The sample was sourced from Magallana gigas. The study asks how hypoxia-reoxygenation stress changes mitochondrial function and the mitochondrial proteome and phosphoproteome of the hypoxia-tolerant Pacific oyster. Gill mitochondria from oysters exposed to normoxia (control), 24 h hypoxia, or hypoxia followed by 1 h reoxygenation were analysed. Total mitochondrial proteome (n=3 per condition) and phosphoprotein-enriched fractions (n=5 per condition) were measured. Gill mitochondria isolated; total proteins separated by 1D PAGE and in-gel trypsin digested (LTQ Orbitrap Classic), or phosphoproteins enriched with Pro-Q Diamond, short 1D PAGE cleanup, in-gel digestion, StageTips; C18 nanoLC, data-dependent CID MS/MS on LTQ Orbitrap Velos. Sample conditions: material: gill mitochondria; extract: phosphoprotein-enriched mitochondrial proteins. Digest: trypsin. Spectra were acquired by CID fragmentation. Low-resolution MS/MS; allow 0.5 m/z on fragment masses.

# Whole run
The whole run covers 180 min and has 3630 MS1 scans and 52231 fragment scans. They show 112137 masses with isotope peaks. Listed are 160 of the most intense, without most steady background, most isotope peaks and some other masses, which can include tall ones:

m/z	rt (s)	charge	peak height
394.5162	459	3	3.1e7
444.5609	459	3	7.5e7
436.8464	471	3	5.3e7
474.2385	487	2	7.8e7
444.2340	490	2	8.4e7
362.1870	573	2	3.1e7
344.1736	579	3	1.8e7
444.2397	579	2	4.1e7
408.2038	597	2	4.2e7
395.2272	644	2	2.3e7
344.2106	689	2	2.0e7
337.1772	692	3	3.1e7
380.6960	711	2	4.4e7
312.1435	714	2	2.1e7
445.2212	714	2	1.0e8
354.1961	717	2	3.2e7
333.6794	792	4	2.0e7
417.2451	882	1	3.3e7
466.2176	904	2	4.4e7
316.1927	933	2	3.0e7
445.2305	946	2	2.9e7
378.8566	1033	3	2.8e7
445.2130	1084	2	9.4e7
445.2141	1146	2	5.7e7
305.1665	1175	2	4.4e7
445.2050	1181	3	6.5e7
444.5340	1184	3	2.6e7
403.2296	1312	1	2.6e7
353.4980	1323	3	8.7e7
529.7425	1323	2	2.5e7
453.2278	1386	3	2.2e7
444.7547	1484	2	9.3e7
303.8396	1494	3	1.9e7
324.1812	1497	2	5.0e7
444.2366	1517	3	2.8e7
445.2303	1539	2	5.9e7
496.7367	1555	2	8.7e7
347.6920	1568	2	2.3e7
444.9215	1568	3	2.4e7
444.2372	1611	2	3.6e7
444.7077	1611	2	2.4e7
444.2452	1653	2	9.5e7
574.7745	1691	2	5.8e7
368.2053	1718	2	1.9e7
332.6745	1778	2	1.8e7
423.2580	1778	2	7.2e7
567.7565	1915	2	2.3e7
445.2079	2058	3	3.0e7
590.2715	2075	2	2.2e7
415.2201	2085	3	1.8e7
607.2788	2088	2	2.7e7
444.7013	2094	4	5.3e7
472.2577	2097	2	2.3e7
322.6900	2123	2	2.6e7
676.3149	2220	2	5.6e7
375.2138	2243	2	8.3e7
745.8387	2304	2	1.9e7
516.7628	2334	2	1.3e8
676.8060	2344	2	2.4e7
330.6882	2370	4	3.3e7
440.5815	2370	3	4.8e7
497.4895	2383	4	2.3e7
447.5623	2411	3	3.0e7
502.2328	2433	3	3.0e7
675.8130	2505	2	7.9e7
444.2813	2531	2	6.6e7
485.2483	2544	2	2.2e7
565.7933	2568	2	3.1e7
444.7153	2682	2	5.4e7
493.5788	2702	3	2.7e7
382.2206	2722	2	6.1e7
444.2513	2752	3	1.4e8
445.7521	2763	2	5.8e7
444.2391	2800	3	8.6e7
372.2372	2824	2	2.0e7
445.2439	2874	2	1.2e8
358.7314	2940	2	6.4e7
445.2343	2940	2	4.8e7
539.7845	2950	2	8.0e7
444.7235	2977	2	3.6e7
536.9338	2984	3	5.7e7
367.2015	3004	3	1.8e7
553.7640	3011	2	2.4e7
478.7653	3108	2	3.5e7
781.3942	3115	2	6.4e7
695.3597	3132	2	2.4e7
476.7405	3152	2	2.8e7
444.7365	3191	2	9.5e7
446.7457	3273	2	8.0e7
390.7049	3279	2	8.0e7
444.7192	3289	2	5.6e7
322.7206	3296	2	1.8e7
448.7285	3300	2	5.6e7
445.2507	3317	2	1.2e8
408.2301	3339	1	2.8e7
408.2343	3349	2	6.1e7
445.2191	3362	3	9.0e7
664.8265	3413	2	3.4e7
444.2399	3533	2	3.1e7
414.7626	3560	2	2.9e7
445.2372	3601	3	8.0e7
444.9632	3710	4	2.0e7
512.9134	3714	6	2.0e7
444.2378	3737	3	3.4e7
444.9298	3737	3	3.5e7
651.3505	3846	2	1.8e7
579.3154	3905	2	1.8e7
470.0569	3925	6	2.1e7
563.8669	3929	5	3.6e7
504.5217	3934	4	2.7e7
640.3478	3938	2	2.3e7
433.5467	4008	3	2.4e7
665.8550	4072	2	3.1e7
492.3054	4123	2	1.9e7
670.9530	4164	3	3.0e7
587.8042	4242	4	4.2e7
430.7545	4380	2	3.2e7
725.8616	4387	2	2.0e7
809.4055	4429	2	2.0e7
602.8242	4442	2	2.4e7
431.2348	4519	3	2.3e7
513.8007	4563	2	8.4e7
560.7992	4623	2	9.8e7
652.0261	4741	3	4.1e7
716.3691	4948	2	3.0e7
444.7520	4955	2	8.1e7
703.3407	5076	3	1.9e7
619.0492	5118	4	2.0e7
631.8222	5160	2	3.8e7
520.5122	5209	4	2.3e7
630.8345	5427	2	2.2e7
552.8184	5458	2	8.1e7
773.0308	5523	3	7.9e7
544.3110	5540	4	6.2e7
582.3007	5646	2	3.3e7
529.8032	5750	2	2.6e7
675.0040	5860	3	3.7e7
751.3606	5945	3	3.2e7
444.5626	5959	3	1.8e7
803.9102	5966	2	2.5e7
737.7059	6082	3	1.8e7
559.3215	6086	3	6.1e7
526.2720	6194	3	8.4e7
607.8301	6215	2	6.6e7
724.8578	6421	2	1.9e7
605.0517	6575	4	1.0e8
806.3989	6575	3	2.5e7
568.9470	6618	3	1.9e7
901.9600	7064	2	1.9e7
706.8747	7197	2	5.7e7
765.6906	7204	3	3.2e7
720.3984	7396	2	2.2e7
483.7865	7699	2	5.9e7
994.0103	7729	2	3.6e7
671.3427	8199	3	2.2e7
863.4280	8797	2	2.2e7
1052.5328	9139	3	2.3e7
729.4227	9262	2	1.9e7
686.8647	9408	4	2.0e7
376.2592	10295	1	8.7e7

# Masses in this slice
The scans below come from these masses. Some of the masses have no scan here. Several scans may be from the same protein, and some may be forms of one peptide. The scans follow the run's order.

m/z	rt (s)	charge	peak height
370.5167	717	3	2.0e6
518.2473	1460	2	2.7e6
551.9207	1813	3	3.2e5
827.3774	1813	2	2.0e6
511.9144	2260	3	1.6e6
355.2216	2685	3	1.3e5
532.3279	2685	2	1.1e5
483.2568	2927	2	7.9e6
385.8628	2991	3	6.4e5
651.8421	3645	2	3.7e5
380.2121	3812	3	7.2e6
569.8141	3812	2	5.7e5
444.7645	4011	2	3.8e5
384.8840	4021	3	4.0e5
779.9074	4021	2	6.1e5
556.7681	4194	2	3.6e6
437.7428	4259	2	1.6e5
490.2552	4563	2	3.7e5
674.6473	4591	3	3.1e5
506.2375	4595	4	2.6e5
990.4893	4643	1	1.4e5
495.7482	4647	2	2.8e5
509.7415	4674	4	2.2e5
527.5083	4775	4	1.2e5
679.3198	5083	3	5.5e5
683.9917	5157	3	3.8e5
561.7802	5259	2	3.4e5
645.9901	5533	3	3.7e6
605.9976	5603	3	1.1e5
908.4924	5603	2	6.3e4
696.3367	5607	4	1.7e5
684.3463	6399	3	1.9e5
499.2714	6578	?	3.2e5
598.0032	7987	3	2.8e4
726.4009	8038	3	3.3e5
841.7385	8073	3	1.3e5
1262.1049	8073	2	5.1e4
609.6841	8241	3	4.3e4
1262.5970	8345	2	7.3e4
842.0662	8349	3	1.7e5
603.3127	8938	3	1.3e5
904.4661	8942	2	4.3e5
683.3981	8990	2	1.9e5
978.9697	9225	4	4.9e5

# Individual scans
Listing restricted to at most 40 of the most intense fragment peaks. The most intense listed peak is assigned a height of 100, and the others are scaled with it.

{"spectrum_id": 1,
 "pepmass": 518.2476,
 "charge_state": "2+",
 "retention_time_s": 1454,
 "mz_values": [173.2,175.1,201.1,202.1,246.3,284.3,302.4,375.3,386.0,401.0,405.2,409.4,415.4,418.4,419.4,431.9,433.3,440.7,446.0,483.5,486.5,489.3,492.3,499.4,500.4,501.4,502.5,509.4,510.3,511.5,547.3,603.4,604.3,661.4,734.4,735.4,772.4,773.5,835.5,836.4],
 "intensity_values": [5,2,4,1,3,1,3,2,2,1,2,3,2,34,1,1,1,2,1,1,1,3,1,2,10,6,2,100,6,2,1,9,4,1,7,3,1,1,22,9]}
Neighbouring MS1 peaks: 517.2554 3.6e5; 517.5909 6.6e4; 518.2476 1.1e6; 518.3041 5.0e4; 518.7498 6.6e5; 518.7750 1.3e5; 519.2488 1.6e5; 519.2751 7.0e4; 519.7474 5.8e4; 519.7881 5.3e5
Call: SLTMNNEAR, 99%
Source protein: ABC-type glutathione-S-conjugate transporter (CGI_10008106, K1PDM7, Magallana gigas)
Marked peaks: 246.3: y2, 375.3: y3, 489.3: y4, 603.4: y5, 734.4: y6, 835.5: y7, 418.4: y7 2+, 201.1: b2, 433.3: b4, 661.4: b6, 409.4: y7-H2O 2+, 415.4: b4-H2O, 173.2: a2, 509.4: p-H2O 2+, 604.3: y5 iso1, 735.4: y6 iso1, 836.4: y7 iso1

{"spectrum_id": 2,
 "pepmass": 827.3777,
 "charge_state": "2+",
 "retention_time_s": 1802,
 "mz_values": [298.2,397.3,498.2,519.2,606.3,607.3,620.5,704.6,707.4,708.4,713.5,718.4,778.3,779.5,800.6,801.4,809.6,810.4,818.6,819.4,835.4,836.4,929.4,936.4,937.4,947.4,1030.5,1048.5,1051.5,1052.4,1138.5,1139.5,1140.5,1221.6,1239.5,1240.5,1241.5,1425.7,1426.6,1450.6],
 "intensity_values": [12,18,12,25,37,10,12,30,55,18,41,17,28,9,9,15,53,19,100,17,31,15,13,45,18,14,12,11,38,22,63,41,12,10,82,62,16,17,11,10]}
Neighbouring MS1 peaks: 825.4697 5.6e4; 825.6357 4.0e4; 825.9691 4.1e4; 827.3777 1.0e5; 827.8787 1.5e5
Call: VESVTSDTGATSGEEGK, 99%
Source protein: ABC-type glutathione-S-conjugate transporter (CGI_10008106, K1PDM7, Magallana gigas)
Marked peaks: 519.2: y5, 606.3: y6, 707.4: y7, 778.3: y8, 835.4: y9, 936.4: y10, 1051.5: y11, 1138.5: y12, 1239.5: y13, 620.5: y13 2+, 1425.7: y15, 713.5: y15 2+, 718.4: b7, 947.4: b10, 1048.5: b11, 1450.6: b15, 1221.6: y13-H2O, 704.6: y15-H2O 2+, 298.2: b3-H2O, 397.3: b4-H2O, 498.2: b5-H2O, 801.4: b8-H2O, 929.4: b10-H2O, 1030.5: b11-H2O, 818.6: p-H2O 2+, 607.3: y6 iso1, 708.4: y7 iso1, 779.5: y8 iso1, 836.4: y9 iso1, 937.4: y10 iso1, 1052.4: y11 iso1, 1139.5: y12 iso1, 1240.5: y13 iso1, 1426.6: y15 iso1

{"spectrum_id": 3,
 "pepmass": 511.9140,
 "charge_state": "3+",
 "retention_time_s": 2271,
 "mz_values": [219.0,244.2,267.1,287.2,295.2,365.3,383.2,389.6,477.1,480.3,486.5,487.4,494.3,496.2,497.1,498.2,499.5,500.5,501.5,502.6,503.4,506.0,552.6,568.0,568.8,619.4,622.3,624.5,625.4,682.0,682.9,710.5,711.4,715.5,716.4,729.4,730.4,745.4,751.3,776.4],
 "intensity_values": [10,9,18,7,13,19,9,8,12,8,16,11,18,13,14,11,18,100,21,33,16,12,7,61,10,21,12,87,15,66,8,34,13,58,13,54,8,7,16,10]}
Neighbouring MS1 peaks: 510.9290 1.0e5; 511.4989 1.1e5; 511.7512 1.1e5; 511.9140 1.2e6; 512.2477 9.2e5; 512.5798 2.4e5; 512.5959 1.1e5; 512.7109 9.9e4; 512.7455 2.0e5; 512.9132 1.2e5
Call: NGDLDPNAVQHEPK, 90%
Source protein: ABC-type glutathione-S-conjugate transporter (CGI_10008106, K1PDM7, Magallana gigas)
Marked peaks: 244.2: y2, 568.0: y10 2+, 624.5: y11 2+, 682.0: y12 2+, 710.5: y13 2+, 287.2: b3, 383.2: b4-NH3, 506.0: p-H2O 3+

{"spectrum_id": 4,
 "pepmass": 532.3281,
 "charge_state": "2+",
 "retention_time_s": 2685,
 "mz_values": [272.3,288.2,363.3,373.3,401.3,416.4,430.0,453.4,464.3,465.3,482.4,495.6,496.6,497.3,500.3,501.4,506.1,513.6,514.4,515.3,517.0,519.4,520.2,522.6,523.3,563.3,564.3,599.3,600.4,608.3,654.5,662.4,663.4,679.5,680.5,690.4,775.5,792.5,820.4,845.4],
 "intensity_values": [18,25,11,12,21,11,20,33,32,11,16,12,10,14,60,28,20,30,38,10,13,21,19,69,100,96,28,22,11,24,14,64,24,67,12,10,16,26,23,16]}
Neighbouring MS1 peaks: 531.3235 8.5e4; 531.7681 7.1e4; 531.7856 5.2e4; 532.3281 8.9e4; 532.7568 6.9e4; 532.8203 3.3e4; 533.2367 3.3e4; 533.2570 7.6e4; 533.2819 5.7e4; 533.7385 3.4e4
Call: SALIAAVYKK, 90%
Source protein: ABC-type glutathione-S-conjugate transporter (CGI_10008106, K1PDM7, Magallana gigas)
Marked peaks: 679.5: y6, 792.5: y7, 453.4: y8 2+, 272.3: b3, 519.4: y4-H2O, 775.5: y7-NH3, 608.3: y5 or b7-H2O, 523.3: p-H2O 2+, 680.5: y6 iso1

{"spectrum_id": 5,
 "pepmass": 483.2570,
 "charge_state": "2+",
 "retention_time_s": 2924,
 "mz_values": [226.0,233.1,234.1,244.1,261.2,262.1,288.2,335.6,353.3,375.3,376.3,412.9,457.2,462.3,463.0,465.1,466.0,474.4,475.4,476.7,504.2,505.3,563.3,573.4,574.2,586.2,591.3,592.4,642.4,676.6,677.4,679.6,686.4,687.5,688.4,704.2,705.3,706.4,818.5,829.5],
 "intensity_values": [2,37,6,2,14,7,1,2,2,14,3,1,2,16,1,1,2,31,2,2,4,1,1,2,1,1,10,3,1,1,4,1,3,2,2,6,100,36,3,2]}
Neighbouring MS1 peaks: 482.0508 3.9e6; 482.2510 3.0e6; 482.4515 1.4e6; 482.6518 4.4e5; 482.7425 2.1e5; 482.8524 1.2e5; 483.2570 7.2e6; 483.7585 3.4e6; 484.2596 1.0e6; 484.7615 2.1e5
Call: FINESLSR, 99%
Source protein: ABC-type glutathione-S-conjugate transporter (CGI_10008106, K1PDM7, Magallana gigas)
Marked peaks: 462.3: y4, 705.3: y6, 818.5: y7, 261.2: b2, 504.2: b4, 704.2: b6, 686.4: b6-H2O, 233.1: a2, 375.3: y3 or b3, 591.3: y5 or b5, 474.4: p-H2O 2+, 505.3: b4 iso1, 706.4: y6 iso1

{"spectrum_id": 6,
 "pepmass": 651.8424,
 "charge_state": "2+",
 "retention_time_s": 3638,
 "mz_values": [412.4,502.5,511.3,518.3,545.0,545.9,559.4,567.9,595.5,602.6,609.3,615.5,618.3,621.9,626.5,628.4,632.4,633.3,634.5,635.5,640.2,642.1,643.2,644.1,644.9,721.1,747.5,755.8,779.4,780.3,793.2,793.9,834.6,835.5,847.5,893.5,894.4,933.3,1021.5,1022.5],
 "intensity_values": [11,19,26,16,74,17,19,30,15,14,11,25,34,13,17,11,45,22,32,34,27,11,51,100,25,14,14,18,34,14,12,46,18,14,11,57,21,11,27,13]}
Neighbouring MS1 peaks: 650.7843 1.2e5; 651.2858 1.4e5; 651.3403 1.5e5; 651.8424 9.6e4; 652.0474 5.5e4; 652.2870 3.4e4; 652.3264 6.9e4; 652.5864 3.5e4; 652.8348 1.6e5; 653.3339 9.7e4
Call: none found

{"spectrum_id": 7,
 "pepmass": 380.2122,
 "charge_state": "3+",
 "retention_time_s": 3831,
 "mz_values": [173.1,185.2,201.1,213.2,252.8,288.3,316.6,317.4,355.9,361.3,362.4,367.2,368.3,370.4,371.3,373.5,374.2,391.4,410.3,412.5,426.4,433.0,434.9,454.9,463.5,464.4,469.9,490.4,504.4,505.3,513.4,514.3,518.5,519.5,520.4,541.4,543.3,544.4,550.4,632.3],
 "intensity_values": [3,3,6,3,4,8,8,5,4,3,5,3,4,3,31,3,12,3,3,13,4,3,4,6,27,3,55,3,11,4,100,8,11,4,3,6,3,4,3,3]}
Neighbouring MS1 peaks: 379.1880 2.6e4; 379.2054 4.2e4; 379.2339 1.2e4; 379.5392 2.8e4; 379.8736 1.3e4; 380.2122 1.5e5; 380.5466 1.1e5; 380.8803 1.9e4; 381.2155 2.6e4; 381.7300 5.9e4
Call: ISDIGLHDLR, 99%
Source protein: ABC-type glutathione-S-conjugate transporter (CGI_10008106, K1PDM7, Magallana gigas)
Marked peaks: 288.3: y2, 355.9: y6 2+, 412.5: y7 2+, 469.9: y8 2+, 513.4: y9 2+, 201.1: b2, 504.4: y9-H2O 2+

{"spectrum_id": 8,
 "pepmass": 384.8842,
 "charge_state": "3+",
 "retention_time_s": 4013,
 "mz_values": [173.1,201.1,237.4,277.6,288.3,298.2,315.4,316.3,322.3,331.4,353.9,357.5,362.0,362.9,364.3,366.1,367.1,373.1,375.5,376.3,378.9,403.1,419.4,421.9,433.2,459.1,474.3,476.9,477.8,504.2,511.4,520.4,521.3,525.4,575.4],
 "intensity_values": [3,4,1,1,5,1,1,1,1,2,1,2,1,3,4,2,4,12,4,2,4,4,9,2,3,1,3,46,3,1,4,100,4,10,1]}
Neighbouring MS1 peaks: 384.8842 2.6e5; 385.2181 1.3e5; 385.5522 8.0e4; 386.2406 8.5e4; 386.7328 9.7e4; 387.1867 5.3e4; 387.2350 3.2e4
Call: no peptide assigned

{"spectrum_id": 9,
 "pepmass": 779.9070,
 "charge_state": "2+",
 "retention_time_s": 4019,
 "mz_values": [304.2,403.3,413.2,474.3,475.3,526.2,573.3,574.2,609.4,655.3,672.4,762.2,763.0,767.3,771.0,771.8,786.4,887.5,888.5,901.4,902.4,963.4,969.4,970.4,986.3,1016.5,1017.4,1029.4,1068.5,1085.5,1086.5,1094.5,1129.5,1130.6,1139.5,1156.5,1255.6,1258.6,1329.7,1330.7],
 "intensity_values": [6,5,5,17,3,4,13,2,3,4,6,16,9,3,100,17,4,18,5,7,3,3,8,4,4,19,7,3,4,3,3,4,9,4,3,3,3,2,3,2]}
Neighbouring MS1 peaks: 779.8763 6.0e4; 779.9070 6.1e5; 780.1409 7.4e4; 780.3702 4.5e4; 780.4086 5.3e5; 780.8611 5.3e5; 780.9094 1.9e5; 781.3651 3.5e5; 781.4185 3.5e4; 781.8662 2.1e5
Call: QTAELETNVVAVER, 99%
Source protein: ABC-type glutathione-S-conjugate transporter (CGI_10008106, K1PDM7, Magallana gigas)
Marked peaks: 304.2: y2, 403.3: y3, 474.3: y4, 573.3: y5, 672.4: y6, 786.4: y7, 887.5: y8, 1016.5: y9, 1129.5: y10, 1258.6: y11, 1329.7: y12, 1085.5: b10, 1156.5: b11, 1255.6: b12, 413.2: b4-NH3, 526.2: b5-NH3, 655.3: b6-NH3, 969.4: b9-NH3, 1068.5: b10-NH3, 1139.5: b11-NH3, 771.0: p-H2O 2+, 475.3: y4 iso1, 574.2: y5 iso1, 888.5: y8 iso1, 970.4: b9-NH3 iso1, 1017.4: y9 iso1, 1086.5: b10 iso1, 1130.6: y10 iso1, 1330.7: y12 iso1

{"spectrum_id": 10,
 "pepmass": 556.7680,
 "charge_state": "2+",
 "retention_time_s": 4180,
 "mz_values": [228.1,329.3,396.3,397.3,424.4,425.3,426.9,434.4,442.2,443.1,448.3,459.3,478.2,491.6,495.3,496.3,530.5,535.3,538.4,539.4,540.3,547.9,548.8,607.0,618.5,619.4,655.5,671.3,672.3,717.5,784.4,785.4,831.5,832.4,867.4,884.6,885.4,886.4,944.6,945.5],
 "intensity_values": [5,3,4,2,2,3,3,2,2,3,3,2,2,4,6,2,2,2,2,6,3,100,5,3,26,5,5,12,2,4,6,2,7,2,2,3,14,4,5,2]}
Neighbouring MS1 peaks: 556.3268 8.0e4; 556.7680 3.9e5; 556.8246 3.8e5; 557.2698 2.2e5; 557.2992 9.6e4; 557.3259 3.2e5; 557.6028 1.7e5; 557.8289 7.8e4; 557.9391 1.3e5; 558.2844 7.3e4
Call: LNTIMDYDK, 99%
Source protein: ABC-type glutathione-S-conjugate transporter (CGI_10008106, K1PDM7, Magallana gigas)
Marked peaks: 671.3: y5, 784.4: y6, 885.4: y7, 228.1: b2, 329.3: b3, 867.4: y7-H2O, 547.9: p-H2O 2+, 672.3: y5 iso1, 785.4: y6 iso1, 886.4: y7 iso1

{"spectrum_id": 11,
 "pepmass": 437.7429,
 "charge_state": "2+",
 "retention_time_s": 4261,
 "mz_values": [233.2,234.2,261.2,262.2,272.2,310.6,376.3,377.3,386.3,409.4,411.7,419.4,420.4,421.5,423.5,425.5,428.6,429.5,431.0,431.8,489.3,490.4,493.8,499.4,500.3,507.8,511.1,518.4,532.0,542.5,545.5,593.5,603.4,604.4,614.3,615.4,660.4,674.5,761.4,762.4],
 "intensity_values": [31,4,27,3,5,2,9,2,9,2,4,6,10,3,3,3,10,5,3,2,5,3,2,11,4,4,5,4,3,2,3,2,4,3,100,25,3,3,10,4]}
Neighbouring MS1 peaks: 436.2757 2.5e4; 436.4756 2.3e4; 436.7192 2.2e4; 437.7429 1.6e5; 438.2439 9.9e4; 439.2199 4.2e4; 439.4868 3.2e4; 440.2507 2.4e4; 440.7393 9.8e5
Call: LFDLNPR, 80% or IFDINPR, 15%
Mass alone cannot separate the I and L versions.
Source protein: ABC-type glutathione-S-conjugate transporter (CGI_10008106, K1PDM7, Magallana gigas)
Marked peaks under the best match: 272.2: y2, 386.3: y3, 499.4: y4, 614.3: y5, 761.4: y6, 261.2: b2, 376.3: b3, 489.3: b4, 603.4: b5, 233.2: a2, 428.6: p-H2O 2+, 377.3: b3 iso1, 500.3: y4 iso1, 615.4: y5 iso1, 762.4: y6 iso1

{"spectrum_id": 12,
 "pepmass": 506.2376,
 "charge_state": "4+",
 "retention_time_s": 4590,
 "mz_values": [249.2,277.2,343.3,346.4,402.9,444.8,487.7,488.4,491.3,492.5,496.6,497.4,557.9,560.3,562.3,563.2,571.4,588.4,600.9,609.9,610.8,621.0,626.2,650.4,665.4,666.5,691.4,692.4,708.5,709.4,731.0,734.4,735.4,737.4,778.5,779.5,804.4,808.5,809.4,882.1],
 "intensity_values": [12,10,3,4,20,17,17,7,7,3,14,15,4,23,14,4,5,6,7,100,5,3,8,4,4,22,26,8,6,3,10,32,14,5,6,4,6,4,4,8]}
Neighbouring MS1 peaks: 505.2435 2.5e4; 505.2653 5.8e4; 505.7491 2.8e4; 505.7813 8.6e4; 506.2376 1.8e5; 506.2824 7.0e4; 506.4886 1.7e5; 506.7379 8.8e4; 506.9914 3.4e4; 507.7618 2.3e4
Call: HMEEGKYDEVLEAC(cam)ALK, 90%
Source protein: ABC-type glutathione-S-conjugate transporter (CGI_10008106, K1PDM7, Magallana gigas)
Marked peaks: 491.3: y4, 562.3: y5, 691.4: y6, 346.4: y6 2+, 804.4: y7, 402.9: y7 2+, 560.3: b9 2+, 609.9: b10 2+, 666.5: b11 2+, 444.8: b11 3+, 731.0: b12 2+, 882.1: b15 2+, 487.7: b12 3+ or b8-NH3 2+, 563.2: y5 iso1, 692.4: y6 iso1

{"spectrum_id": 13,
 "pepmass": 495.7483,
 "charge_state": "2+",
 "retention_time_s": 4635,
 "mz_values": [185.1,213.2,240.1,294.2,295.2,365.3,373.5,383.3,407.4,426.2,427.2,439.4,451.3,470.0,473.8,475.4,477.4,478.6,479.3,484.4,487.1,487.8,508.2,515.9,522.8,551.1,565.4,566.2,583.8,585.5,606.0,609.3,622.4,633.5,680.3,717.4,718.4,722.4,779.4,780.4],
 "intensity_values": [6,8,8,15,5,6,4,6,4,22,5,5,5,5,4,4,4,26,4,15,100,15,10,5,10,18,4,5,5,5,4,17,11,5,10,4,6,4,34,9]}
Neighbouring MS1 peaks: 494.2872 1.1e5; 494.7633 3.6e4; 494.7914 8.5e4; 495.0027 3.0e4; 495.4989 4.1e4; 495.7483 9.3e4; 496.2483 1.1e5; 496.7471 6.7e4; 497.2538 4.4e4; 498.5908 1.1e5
Call: (pyro)-QQEGASLFK, 98%
Source protein: ABC-type glutathione-S-conjugate transporter (CGI_10008106, K1PDM7, Magallana gigas)
Marked peaks: 294.2: y2, 407.4: y3, 565.4: y5, 622.4: y6, 240.1: b2, 426.2: b4, 477.4: y4-NH3, 479.3: b5-H2O, 566.2: b6-H2O, 680.3: b7-NH3, 487.1: p-H2O 2+, 427.2: b4 iso1

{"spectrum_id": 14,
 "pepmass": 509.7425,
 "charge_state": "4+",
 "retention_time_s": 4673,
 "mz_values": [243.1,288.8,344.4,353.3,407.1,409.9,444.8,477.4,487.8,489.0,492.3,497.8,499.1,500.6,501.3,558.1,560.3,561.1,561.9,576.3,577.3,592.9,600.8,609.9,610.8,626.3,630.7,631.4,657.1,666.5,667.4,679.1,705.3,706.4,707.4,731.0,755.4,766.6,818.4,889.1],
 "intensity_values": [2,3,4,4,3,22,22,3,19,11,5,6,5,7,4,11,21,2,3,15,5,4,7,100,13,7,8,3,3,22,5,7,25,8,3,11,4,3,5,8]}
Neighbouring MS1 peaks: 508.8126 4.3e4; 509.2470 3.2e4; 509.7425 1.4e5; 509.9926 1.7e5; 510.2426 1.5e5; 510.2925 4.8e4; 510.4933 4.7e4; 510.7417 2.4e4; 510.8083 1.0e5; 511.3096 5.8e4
Relative to scan 12, this peptide measures about 14.02 Da heavier. Recurring here: scan 12's b9 2+, b10 2+, b11 2+, b11 3+ and b12 2+. Moved by the same mass, divided by the ion's charge: that scan's b15 2+ to 889.1, y5 to 576.3, y6 to 705.3, y6 2+ to 353.3, y7 to 818.4.
Call: HMEEGKYDEVLEAC(pam)ALK, 70%
Source protein: ABC-type glutathione-S-conjugate transporter (CGI_10008106, K1PDM7, Magallana gigas), if the peptide is right
Marked peaks: 576.3: y5, 288.8: y5 2+, 705.3: y6, 353.3: y6 2+, 818.4: y7, 409.9: y7 2+, 755.4: y13 2+, 560.3: b9 2+, 609.9: b10 2+, 666.5: b11 2+, 444.8: b11 3+, 731.0: b12 2+, 487.8: b12 3+, 766.6: b13 2+, 889.1: b15 2+, 630.7: b16 3+, 243.1: y2-NH3, 577.3: y5 iso1, 706.4: y6 iso1

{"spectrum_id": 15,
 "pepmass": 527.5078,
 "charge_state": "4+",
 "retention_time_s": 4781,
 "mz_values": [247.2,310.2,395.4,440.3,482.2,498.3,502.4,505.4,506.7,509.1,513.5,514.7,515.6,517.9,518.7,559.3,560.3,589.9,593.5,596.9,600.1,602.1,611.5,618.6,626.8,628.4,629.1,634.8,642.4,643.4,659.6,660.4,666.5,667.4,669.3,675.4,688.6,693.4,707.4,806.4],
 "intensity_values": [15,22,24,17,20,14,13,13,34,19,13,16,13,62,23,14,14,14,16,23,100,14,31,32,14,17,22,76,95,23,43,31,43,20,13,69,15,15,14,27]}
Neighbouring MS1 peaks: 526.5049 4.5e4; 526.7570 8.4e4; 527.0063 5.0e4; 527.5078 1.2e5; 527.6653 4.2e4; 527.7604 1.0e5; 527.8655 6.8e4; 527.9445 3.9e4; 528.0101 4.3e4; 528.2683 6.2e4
Call: RPPHDWPAN(deam)GGVIFHDYK, 65%
Source protein: ABC-type glutathione-S-conjugate transporter (CGI_10008106, K1PDM7, Magallana gigas), if the peptide is right
Marked peaks: 310.2: y2, 611.5: y11 2+, 659.6: y12 2+, 502.4: y13 3+, 618.6: y16 3+, 395.4: b6 2+, 600.1: b16 3+

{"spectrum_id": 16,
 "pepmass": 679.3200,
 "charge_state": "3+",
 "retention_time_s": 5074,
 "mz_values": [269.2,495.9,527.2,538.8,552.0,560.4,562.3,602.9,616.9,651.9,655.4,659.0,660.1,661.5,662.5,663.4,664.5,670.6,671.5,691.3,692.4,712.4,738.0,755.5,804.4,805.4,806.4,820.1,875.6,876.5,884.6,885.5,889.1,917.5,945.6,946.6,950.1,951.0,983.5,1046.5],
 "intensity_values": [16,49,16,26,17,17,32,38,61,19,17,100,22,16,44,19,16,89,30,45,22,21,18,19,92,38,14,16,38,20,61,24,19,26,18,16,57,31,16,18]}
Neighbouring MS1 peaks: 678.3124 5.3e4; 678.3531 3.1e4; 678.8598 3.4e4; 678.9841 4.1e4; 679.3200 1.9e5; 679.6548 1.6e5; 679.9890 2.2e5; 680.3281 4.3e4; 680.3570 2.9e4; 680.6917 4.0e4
Call: HMEEGKYDEILEAC(cam)ALK, 99%
Source protein: a variant or close relative of ABC-type glutathione-S-conjugate transporter (CGI_10008106, K1PDM7, Magallana gigas)
Marked peaks: 562.3: y5, 691.3: y6, 804.4: y7, 917.5: y8, 1046.5: y9, 755.5: y13 2+, 820.1: y14 2+, 884.6: y15 2+, 950.1: y16 2+, 269.2: b2, 527.2: b4, 712.4: b6, 495.9: b8 2+, 560.4: b9 2+, 616.9: b10 2+, 738.0: b12 2+, 889.1: b15 2+, 945.6: b16 2+, 875.6: y15-H2O 2+ or b7, 692.4: y6 iso1, 805.4: y7 iso1

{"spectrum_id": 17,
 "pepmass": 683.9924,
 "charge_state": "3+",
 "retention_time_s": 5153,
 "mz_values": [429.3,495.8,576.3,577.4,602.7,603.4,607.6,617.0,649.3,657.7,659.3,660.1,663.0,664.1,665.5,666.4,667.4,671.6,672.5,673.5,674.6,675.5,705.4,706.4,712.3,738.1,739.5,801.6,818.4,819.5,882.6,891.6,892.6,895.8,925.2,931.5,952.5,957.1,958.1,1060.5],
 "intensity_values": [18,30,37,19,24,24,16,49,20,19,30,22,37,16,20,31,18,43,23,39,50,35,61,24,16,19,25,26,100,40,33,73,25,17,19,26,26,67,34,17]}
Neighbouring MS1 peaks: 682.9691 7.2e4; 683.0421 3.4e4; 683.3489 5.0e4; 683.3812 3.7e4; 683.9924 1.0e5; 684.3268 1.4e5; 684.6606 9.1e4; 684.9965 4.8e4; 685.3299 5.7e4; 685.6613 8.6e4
Compared with scan 16, this peptide measures about 14.02 Da heavier. Shared peaks include scan 16's b6, b8 2+, b10 2+ and b12 2+. Moved by the same mass, divided by the ion's charge: scan 16's b15 2+ to 895.8, b16 2+ to 952.5, y5 to 576.3, y6 to 705.4, y7 to 818.4.
Call: HMEEGKYDEILEAC(pam)ALK, 70%
Source protein: a variant or close relative of ABC-type glutathione-S-conjugate transporter (CGI_10008106, K1PDM7, Magallana gigas), if the peptide is right
Marked peaks: 576.3: y5, 705.4: y6, 818.4: y7, 931.5: y8, 1060.5: y9, 891.6: y15 2+, 957.1: y16 2+, 712.3: b6, 495.8: b8 2+, 617.0: b10 2+, 673.5: b11 2+, 738.1: b12 2+, 895.8: b15 2+, 952.5: b16 2+, 706.4: y6 iso1, 819.5: y7 iso1

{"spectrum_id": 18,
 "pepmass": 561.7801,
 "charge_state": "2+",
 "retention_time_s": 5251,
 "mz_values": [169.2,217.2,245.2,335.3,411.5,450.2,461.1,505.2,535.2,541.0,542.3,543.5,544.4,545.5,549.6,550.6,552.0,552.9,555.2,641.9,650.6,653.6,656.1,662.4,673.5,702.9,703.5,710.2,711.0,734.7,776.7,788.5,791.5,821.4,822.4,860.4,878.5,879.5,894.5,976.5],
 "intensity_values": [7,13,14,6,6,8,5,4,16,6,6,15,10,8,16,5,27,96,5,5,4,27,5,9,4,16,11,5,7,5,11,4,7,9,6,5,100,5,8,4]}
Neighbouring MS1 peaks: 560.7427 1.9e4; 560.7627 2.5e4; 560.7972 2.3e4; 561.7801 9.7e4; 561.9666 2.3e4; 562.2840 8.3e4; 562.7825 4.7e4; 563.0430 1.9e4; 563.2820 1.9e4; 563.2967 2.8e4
Call: LMSEVLN(deam)GMK, 99%
Source protein: ABC-type glutathione-S-conjugate transporter (CGI_10008106, K1PDM7, Magallana gigas)
Marked peaks: 335.3: y3, 450.2: y4, 662.4: y6, 791.5: y7, 878.5: y8, 245.2: b2, 673.5: b6, 788.5: b7, 976.5: b9, 542.3: b5-H2O, 217.2: a2, 552.9: p-H2O 2+, 879.5: y8 iso1

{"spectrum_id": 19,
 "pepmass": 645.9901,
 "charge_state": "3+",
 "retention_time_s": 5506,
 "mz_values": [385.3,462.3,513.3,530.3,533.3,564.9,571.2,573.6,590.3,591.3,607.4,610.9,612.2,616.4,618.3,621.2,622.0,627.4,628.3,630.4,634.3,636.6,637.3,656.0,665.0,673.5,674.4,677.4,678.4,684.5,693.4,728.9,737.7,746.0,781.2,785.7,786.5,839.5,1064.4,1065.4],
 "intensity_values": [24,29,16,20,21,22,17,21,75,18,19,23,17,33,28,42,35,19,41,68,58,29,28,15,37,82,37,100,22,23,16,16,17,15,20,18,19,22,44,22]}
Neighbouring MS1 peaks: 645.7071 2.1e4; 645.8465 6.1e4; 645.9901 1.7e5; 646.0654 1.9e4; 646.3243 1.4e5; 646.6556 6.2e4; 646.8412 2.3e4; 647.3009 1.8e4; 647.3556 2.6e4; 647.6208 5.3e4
Call: SPIFNHFSESLSGASSIR, 99%
Source protein: ABC-type glutathione-S-conjugate transporter (CGI_10008106, K1PDM7, Magallana gigas)
Marked peaks: 462.3: y4, 533.3: y5, 590.3: y6, 677.4: y7, 530.3: b9 2+, 573.6: b10 2+, 630.4: b11 2+, 673.5: b12 2+, 781.2: b15 2+, 564.9: b10-H2O 2+, 665.0: b12-H2O 2+, 693.4: b13-H2O 2+, 728.9: b14-H2O 2+, 621.2: y12 2+ or b11-H2O 2+, 591.3: y6 iso1

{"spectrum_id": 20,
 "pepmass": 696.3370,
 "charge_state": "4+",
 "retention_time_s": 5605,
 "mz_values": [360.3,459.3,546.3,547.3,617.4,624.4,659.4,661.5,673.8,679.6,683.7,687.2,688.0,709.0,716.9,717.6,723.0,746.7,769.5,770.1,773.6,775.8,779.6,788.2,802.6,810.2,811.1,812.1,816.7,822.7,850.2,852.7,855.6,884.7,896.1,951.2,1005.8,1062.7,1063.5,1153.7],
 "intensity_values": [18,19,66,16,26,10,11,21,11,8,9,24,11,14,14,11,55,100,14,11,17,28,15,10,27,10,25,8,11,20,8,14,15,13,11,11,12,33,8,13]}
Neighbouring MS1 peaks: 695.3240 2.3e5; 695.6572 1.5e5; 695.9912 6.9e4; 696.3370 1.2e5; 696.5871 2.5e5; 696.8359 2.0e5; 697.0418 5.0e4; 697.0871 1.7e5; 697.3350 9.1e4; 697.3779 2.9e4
Call: AFVEGLPEGLQHEC(pam)GEGGQNLSVGQR, 15% or AFVEGLPEGIQHEC(pam)GEGGQNLSVGQR, 15%
Mass alone cannot separate the I and L versions.
Source protein: ABC-type glutathione-S-conjugate transporter (CGI_10008106, K1PDM7, Magallana gigas), if the peptide is right
Marked peaks under the best match: 360.3: y3, 459.3: y4, 546.3: y5, 659.4: y6, 723.0: y20 3+, 779.6: y22 3+, 822.7: y23 3+, 855.6: y24 3+, 617.4: b6, 884.7: b16 2+, 1005.8: b19 2+, 1062.7: b20 2+, 811.1: b15-H2O 2+, 1153.7: b22-H2O 2+, 547.3: y5 iso1

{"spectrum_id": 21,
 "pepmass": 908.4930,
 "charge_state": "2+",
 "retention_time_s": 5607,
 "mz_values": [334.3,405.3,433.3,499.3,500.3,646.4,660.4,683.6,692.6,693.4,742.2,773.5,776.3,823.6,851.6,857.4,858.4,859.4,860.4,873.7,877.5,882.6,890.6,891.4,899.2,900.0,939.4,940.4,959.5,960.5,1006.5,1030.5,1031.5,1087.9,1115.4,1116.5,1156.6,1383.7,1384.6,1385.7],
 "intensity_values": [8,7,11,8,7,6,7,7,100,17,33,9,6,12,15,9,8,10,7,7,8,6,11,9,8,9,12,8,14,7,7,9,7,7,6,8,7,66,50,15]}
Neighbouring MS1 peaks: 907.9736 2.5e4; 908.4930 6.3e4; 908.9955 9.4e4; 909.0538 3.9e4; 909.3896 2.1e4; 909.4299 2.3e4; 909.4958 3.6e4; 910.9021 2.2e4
Call: VAYVPQQAWIQNATVK, 99%
Source protein: ABC-type glutathione-S-conjugate transporter (CGI_10008106, K1PDM7, Magallana gigas)
Marked peaks: 660.4: y6, 773.5: y7, 959.5: y8, 1030.5: y9, 1383.7: y12, 692.6: y12 2+, 742.2: y13 2+, 823.6: y14 2+, 859.4: y15 2+, 334.3: b3, 433.3: b4, 857.4: b8, 1156.6: b10, 405.3: a4, 899.2: p-H2O 2+, 960.5: y8 iso1, 1384.6: y12 iso1

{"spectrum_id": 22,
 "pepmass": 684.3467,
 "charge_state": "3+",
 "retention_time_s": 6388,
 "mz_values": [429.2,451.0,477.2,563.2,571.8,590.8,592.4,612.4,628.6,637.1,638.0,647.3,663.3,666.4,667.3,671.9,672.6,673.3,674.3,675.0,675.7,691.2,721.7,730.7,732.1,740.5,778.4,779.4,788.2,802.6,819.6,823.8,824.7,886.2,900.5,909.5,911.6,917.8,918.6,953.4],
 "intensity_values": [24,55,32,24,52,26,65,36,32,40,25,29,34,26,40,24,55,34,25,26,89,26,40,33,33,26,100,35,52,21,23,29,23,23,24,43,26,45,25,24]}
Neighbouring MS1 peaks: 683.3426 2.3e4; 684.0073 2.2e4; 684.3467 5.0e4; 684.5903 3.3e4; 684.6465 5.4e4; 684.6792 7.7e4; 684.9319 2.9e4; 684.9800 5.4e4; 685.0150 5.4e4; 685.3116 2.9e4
Call: KTSTVGEIVNLMSVDC(pam)QR, 40%
Source protein: ABC-type glutathione-S-conjugate transporter (CGI_10008106, K1PDM7, Magallana gigas), if the peptide is right
Marked peaks: 477.2: y3, 592.4: y4, 691.2: y5, 778.4: y6, 909.5: y7, 675.0: y11 2+, 911.6: y16 2+, 571.8: b11 2+, 730.7: b14 2+, 788.2: b15 2+, 779.4: y6 iso1

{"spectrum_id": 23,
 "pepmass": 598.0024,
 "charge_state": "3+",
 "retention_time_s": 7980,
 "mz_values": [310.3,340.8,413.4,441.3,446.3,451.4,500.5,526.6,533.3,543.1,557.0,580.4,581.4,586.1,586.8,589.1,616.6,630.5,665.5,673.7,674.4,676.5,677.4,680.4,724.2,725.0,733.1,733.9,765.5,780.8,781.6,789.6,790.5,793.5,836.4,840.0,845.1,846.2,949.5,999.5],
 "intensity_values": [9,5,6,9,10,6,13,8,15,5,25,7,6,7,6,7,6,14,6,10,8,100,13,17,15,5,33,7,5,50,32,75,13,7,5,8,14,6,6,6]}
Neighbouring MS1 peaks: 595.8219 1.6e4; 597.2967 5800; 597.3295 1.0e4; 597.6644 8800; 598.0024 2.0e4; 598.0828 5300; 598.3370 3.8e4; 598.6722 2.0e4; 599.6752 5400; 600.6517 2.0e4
Call: LTILPQDPVLFSGTLR with a sodium ion in place of a proton (+21.982 Da) (unlocalised), 90%
Source protein: ABC-type glutathione-S-conjugate transporter (CGI_10008106, K1PDM7, Magallana gigas)
Marked peaks: 446.3: y4, 533.3: y5, 680.4: y6, 340.8: y6 2+, 793.5: y7, 676.5: y12 2+, 733.1: y13 2+, 789.6: y14 2+, 840.0: y15 2+, 441.3: b4, 999.5: b9, 500.5: b9 2+, 557.0: b10 2+, 630.5: b11 2+, 673.7: b12 2+, 310.3: b3-H2O, 413.4: a4

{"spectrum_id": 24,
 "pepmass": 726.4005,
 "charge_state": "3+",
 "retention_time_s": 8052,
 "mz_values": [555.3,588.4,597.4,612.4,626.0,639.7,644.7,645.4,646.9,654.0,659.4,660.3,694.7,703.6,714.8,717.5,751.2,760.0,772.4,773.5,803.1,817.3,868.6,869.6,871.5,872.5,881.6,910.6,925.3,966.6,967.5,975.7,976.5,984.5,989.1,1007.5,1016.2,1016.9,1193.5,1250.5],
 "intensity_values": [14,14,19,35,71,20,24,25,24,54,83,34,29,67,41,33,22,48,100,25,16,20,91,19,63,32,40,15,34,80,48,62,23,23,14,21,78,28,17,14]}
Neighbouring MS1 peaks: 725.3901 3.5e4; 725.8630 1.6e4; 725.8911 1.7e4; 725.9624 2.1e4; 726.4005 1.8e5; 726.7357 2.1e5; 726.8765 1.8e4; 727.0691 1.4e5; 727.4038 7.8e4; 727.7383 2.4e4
Call: LNTIMDYDKVLVLDQGLVK, 99%
Source protein: ABC-type glutathione-S-conjugate transporter (CGI_10008106, K1PDM7, Magallana gigas)
Marked peaks: 659.4: y6, 772.4: y7, 871.5: y8, 984.5: y9, 803.1: y14 2+, 868.6: y15 2+, 925.3: y16 2+, 975.7: y17 2+, 1193.5: b10, 654.0: b11 2+, 703.6: b12 2+, 760.0: b13 2+, 817.3: b14 2+, 881.6: b15 2+, 966.6: b17 2+, 1016.2: b18 2+, 555.3: b5-H2O, 588.4: b10-H2O 2+, 751.2: b13-H2O 2+, 597.4: b10 2+ or y11-H2O 2+, 694.7: b12-H2O 2+ or b12-NH3 2+, 1007.5: b18-NH3 2+ or b18-H2O 2+, 660.3: y6 iso1, 773.5: y7 iso1, 872.5: y8 iso1

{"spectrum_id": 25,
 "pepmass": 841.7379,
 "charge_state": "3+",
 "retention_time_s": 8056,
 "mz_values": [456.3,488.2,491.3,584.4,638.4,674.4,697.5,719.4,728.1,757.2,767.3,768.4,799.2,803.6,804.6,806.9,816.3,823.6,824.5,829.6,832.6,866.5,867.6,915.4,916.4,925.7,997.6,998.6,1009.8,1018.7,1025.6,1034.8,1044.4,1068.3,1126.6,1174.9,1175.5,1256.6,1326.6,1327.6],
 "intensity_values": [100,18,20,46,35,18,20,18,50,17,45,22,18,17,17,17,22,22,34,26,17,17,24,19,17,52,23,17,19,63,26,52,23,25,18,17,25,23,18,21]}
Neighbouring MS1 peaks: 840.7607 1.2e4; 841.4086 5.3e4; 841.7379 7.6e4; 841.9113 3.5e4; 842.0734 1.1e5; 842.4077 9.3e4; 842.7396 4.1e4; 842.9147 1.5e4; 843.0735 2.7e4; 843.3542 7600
Call: SDSVVSVENGTFSWDSELQPALR, 90%
Source protein: ABC-type glutathione-S-conjugate transporter (CGI_10008106, K1PDM7, Magallana gigas)
Marked peaks: 456.3: y4, 584.4: y5, 697.5: y6, 925.7: y16 2+, 1018.7: y18 2+, 1068.3: y19 2+, 488.2: b5, 674.4: b7, 1034.8: b19 2+, 1175.5: b22 2+, 1025.6: b19-H2O 2+

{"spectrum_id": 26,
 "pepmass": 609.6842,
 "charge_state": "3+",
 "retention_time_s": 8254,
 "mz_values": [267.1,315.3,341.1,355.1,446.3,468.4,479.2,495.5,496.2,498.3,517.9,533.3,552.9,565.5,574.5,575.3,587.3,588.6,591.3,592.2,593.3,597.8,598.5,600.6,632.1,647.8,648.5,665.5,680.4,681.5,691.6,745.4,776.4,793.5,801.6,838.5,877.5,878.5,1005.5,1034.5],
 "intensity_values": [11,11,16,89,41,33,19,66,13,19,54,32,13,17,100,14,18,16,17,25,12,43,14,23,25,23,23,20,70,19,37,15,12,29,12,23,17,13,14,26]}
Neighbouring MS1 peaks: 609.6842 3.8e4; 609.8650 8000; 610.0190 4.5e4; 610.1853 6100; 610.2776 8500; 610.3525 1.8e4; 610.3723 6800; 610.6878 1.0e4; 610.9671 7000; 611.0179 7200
Call: (cam)-LTILPQDPVLFSGTLR, 40%
Source protein: ABC-type glutathione-S-conjugate transporter (CGI_10008106, K1PDM7, Magallana gigas), if the peptide is right
Marked peaks: 446.3: y4, 533.3: y5, 680.4: y6, 793.5: y7, 495.5: y9 2+, 552.9: y10 2+, 665.5: y12 2+, 498.3: b4, 838.5: b7, 468.4: b8 2+, 1034.5: b9, 517.9: b9 2+, 574.5: b10 2+, 647.8: b11 2+, 691.6: b12 2+, 776.4: y7-NH3, 565.5: b10-H2O 2+, 681.5: y6 iso1

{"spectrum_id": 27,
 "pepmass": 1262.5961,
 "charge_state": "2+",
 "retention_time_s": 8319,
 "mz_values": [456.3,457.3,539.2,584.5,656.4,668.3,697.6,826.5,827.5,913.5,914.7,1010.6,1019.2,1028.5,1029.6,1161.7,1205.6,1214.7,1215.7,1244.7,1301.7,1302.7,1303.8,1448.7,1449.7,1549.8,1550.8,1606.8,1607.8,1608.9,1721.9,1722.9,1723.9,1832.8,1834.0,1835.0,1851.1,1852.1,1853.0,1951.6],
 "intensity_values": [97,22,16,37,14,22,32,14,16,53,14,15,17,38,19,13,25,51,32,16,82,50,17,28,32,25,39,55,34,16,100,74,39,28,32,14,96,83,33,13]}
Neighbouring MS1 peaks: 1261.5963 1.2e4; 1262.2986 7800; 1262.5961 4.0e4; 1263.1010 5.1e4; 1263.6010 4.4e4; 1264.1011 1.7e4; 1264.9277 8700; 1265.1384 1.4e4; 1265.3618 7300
Compared with scan 25, this peptide measures about 0.99 Da heavier. Shared peaks include that scan's y4, y5 and y6.
Call: SDSVVSVEN(deam)GTFSWDSELQPALR, 95%
Source protein: ABC-type glutathione-S-conjugate transporter (CGI_10008106, K1PDM7, Magallana gigas)
Marked peaks: 456.3: y4, 584.5: y5, 697.6: y6, 826.5: y7, 913.5: y8, 1028.5: y9, 1214.7: y10, 1301.7: y11, 1448.7: y12, 1549.8: y13, 1606.8: y14, 1721.9: y15, 1851.1: y16, 1019.2: y18 2+, 1161.7: y21 2+, 1010.6: y9-H2O, 1832.8: y16-H2O, 656.4: b7-H2O, 1205.6: b12-H2O, 457.3: y4 iso1, 914.7: y8 iso1, 1029.6: y9 iso1, 1215.7: y10 iso1, 1302.7: y11 iso1, 1607.8: y14 iso1, 1722.9: y15 iso1, 1852.1: y16 iso1

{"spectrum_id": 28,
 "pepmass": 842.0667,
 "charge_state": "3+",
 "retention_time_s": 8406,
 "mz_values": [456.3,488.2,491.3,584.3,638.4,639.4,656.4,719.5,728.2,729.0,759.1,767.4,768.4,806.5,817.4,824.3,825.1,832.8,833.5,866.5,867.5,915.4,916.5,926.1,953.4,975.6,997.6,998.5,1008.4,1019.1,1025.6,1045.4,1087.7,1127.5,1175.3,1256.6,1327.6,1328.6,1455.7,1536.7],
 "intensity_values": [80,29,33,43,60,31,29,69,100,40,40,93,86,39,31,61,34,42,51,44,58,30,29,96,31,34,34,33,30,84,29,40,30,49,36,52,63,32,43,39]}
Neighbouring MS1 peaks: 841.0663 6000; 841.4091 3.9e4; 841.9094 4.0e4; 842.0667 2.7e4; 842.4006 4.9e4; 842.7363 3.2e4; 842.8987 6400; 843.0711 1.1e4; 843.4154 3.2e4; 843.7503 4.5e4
Call: SDSVVSVEN(deam)GTFSWDSELQPALR, 50%
Source protein: ABC-type glutathione-S-conjugate transporter (CGI_10008106, K1PDM7, Magallana gigas), if the peptide is right
Marked peaks: 456.3: y4, 584.3: y5, 926.1: y16 2+, 975.6: y17 2+, 1019.1: y18 2+, 488.2: b5, 806.5: b15 2+

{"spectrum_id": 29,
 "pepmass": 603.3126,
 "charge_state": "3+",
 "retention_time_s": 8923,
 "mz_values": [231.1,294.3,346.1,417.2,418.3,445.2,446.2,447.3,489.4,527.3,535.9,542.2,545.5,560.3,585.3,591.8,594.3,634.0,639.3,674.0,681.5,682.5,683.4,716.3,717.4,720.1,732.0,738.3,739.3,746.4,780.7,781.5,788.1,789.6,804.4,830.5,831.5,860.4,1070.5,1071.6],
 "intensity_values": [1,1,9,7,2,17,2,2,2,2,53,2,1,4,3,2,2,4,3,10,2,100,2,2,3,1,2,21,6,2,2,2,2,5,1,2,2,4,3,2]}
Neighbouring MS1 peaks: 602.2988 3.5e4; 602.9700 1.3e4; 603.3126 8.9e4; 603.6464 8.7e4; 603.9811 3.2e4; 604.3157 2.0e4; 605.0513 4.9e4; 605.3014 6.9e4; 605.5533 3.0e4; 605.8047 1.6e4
Call: DDDVPPVPLNWLNVSK, 99%
Source protein: ABC-type glutathione-S-conjugate transporter (CGI_10008106, K1PDM7, Magallana gigas)
Marked peaks: 447.3: y4, 560.3: y5, 746.4: y6, 860.4: y7, 1070.5: y9, 535.9: y9 2+, 585.3: y10 2+, 634.0: y11 2+, 682.5: y12 2+, 732.0: y13 2+, 789.6: y14 2+, 231.1: b2, 346.1: b3, 445.2: b4, 542.2: b5, 639.3: b6, 738.3: b7, 788.1: b14 2+, 417.2: a4, 446.2: b4 iso1, 739.3: b7 iso1, 1071.6: y9 iso1

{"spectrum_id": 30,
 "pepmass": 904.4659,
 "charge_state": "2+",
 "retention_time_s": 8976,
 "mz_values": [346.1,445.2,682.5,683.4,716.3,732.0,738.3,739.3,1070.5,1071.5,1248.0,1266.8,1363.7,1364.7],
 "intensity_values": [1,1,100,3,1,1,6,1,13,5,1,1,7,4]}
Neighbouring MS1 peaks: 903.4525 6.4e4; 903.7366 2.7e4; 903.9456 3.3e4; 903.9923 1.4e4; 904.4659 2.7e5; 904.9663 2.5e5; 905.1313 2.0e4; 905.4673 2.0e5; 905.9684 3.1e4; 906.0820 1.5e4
Same neutral mass as scan 29, in a different charge state. The peaks in common include that scan's b3, b4, b7, y9 and y12 2+.
Call: DDDVPPVPLNWLNVSK, 90%
Source protein: ABC-type glutathione-S-conjugate transporter (CGI_10008106, K1PDM7, Magallana gigas)
Marked peaks: 1070.5: y9, 1363.7: y12, 682.5: y12 2+, 346.1: b3, 445.2: b4, 738.3: b7, 739.3: b7 iso1, 1071.5: y9 iso1, 1364.7: y12 iso1

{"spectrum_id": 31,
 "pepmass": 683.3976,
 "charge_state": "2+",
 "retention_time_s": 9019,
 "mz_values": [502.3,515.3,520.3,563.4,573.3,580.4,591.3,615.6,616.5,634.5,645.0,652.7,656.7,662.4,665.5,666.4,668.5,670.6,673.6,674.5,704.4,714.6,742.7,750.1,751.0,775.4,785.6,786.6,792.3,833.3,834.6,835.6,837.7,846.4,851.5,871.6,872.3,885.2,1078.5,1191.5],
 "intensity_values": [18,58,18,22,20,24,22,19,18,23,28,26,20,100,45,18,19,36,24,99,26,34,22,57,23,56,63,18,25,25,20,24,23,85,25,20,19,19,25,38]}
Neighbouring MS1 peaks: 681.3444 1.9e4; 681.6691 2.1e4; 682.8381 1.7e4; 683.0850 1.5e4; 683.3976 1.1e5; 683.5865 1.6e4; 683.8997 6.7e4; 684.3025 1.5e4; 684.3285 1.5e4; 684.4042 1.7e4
Call: AFTSLALFNILR, 99%
Source protein: ABC-type glutathione-S-conjugate transporter (CGI_10008106, K1PDM7, Magallana gigas)
Marked peaks: 515.3: y4, 662.4: y5, 775.4: y6, 846.4: y7, 520.3: b5, 591.3: b6, 704.4: b7, 851.5: b8, 1078.5: b10, 1191.5: b11, 502.3: b5-H2O, 573.3: b6-H2O, 674.5: p-H2O 2+

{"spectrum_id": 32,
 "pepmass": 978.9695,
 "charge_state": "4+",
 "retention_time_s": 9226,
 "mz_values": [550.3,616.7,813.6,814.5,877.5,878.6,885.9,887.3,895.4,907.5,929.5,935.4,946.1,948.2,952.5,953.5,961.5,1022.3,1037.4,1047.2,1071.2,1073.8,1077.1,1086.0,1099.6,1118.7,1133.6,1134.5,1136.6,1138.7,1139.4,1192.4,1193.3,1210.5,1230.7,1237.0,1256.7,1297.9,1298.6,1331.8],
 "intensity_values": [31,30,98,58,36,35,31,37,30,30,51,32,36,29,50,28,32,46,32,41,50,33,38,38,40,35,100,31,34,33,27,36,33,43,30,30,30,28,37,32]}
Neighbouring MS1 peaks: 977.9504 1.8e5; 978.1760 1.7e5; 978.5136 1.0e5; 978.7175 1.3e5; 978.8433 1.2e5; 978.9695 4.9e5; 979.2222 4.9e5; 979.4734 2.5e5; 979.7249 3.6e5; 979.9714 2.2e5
Call: no peptide assigned

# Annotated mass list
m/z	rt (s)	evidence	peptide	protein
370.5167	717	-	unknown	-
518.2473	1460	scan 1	SLTMNNEAR	ABC-type glutathione-S-conjugate transporter (K1PDM7)
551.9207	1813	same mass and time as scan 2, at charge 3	VESVTSDTGATSGEEGK	ABC-type glutathione-S-conjugate transporter (K1PDM7)
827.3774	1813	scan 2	VESVTSDTGATSGEEGK	ABC-type glutathione-S-conjugate transporter (K1PDM7)
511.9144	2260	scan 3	NGDLDPNAVQHEPK	ABC-type glutathione-S-conjugate transporter (K1PDM7)
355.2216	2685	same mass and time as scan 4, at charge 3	SALIAAVYKK	ABC-type glutathione-S-conjugate transporter (K1PDM7)
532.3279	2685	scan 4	SALIAAVYKK	ABC-type glutathione-S-conjugate transporter (K1PDM7)
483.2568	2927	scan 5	FINESLSR	ABC-type glutathione-S-conjugate transporter (K1PDM7)
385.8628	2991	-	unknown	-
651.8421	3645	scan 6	unknown	-
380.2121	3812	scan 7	ISDIGLHDLR	ABC-type glutathione-S-conjugate transporter (K1PDM7)
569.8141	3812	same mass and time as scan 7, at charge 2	ISDIGLHDLR	ABC-type glutathione-S-conjugate transporter (K1PDM7)
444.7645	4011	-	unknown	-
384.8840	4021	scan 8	unknown	-
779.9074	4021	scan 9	QTAELETNVVAVER	ABC-type glutathione-S-conjugate transporter (K1PDM7)
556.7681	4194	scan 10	LNTIMDYDK	ABC-type glutathione-S-conjugate transporter (K1PDM7)
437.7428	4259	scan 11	LFDLNPR (I or L uncertain)	ABC-type glutathione-S-conjugate transporter (K1PDM7)
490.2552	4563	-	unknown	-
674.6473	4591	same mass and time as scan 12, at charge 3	HMEEGKYDEVLEAC(cam)ALK	ABC-type glutathione-S-conjugate transporter (K1PDM7)
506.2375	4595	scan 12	HMEEGKYDEVLEAC(cam)ALK	ABC-type glutathione-S-conjugate transporter (K1PDM7)
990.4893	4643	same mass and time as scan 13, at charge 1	(pyro)-QQEGASLFK	ABC-type glutathione-S-conjugate transporter (K1PDM7)
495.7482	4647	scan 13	(pyro)-QQEGASLFK	ABC-type glutathione-S-conjugate transporter (K1PDM7)
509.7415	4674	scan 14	HMEEGKYDEVLEAC(pam)ALK (uncertain)	ABC-type glutathione-S-conjugate transporter (K1PDM7), if the peptide is right
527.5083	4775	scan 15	RPPHDWPAN(deam)GGVIFHDYK (uncertain)	ABC-type glutathione-S-conjugate transporter (K1PDM7), if the peptide is right
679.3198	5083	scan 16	HMEEGKYDEILEAC(cam)ALK	a variant or close relative of ABC-type glutathione-S-conjugate transporter (K1PDM7)
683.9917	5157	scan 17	HMEEGKYDEILEAC(pam)ALK (uncertain)	a variant or close relative of ABC-type glutathione-S-conjugate transporter (K1PDM7), if the peptide is right
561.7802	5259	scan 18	LMSEVLN(deam)GMK	ABC-type glutathione-S-conjugate transporter (K1PDM7)
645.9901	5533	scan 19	SPIFNHFSESLSGASSIR	ABC-type glutathione-S-conjugate transporter (K1PDM7)
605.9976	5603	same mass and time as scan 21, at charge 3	VAYVPQQAWIQNATVK	ABC-type glutathione-S-conjugate transporter (K1PDM7)
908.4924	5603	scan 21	VAYVPQQAWIQNATVK	ABC-type glutathione-S-conjugate transporter (K1PDM7)
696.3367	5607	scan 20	AFVEGLPEGLQHEC(pam)GEGGQNLSVGQR (only a guess)	ABC-type glutathione-S-conjugate transporter (K1PDM7), if the peptide is right
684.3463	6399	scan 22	KTSTVGEIVNLMSVDC(pam)QR (only a guess)	ABC-type glutathione-S-conjugate transporter (K1PDM7), if the peptide is right
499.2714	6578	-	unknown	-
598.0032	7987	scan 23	LTILPQDPVLFSGTLR with a sodium ion in place of a proton (+21.982 Da); the site is not settled	ABC-type glutathione-S-conjugate transporter (K1PDM7)
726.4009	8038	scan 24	LNTIMDYDKVLVLDQGLVK	ABC-type glutathione-S-conjugate transporter (K1PDM7)
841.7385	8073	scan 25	SDSVVSVENGTFSWDSELQPALR	ABC-type glutathione-S-conjugate transporter (K1PDM7)
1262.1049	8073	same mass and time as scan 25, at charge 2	SDSVVSVENGTFSWDSELQPALR	ABC-type glutathione-S-conjugate transporter (K1PDM7)
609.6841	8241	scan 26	(cam)-LTILPQDPVLFSGTLR (only a guess)	ABC-type glutathione-S-conjugate transporter (K1PDM7), if the peptide is right
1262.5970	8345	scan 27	SDSVVSVEN(deam)GTFSWDSELQPALR	ABC-type glutathione-S-conjugate transporter (K1PDM7)
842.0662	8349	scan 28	SDSVVSVEN(deam)GTFSWDSELQPALR (only a guess)	ABC-type glutathione-S-conjugate transporter (K1PDM7), if the peptide is right
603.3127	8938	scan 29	DDDVPPVPLNWLNVSK	ABC-type glutathione-S-conjugate transporter (K1PDM7)
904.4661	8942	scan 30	DDDVPPVPLNWLNVSK	ABC-type glutathione-S-conjugate transporter (K1PDM7)
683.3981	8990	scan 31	AFTSLALFNILR	ABC-type glutathione-S-conjugate transporter (K1PDM7)
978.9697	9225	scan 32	unknown	-

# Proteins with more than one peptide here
- Scans 1, 2, 3, 4, 5, 7, 9, 10, 11, 12, 13, 16, 18, 19, 21, 23, 24, 25, 27, 29, 30 and 31: 20 peptides of ABC-type glutathione-S-conjugate transporter (CGI_10008106, K1PDM7, Magallana gigas) or of its close relatives. Scans 14, 15, 17, 20, 22, 26 and 28 may belong here too.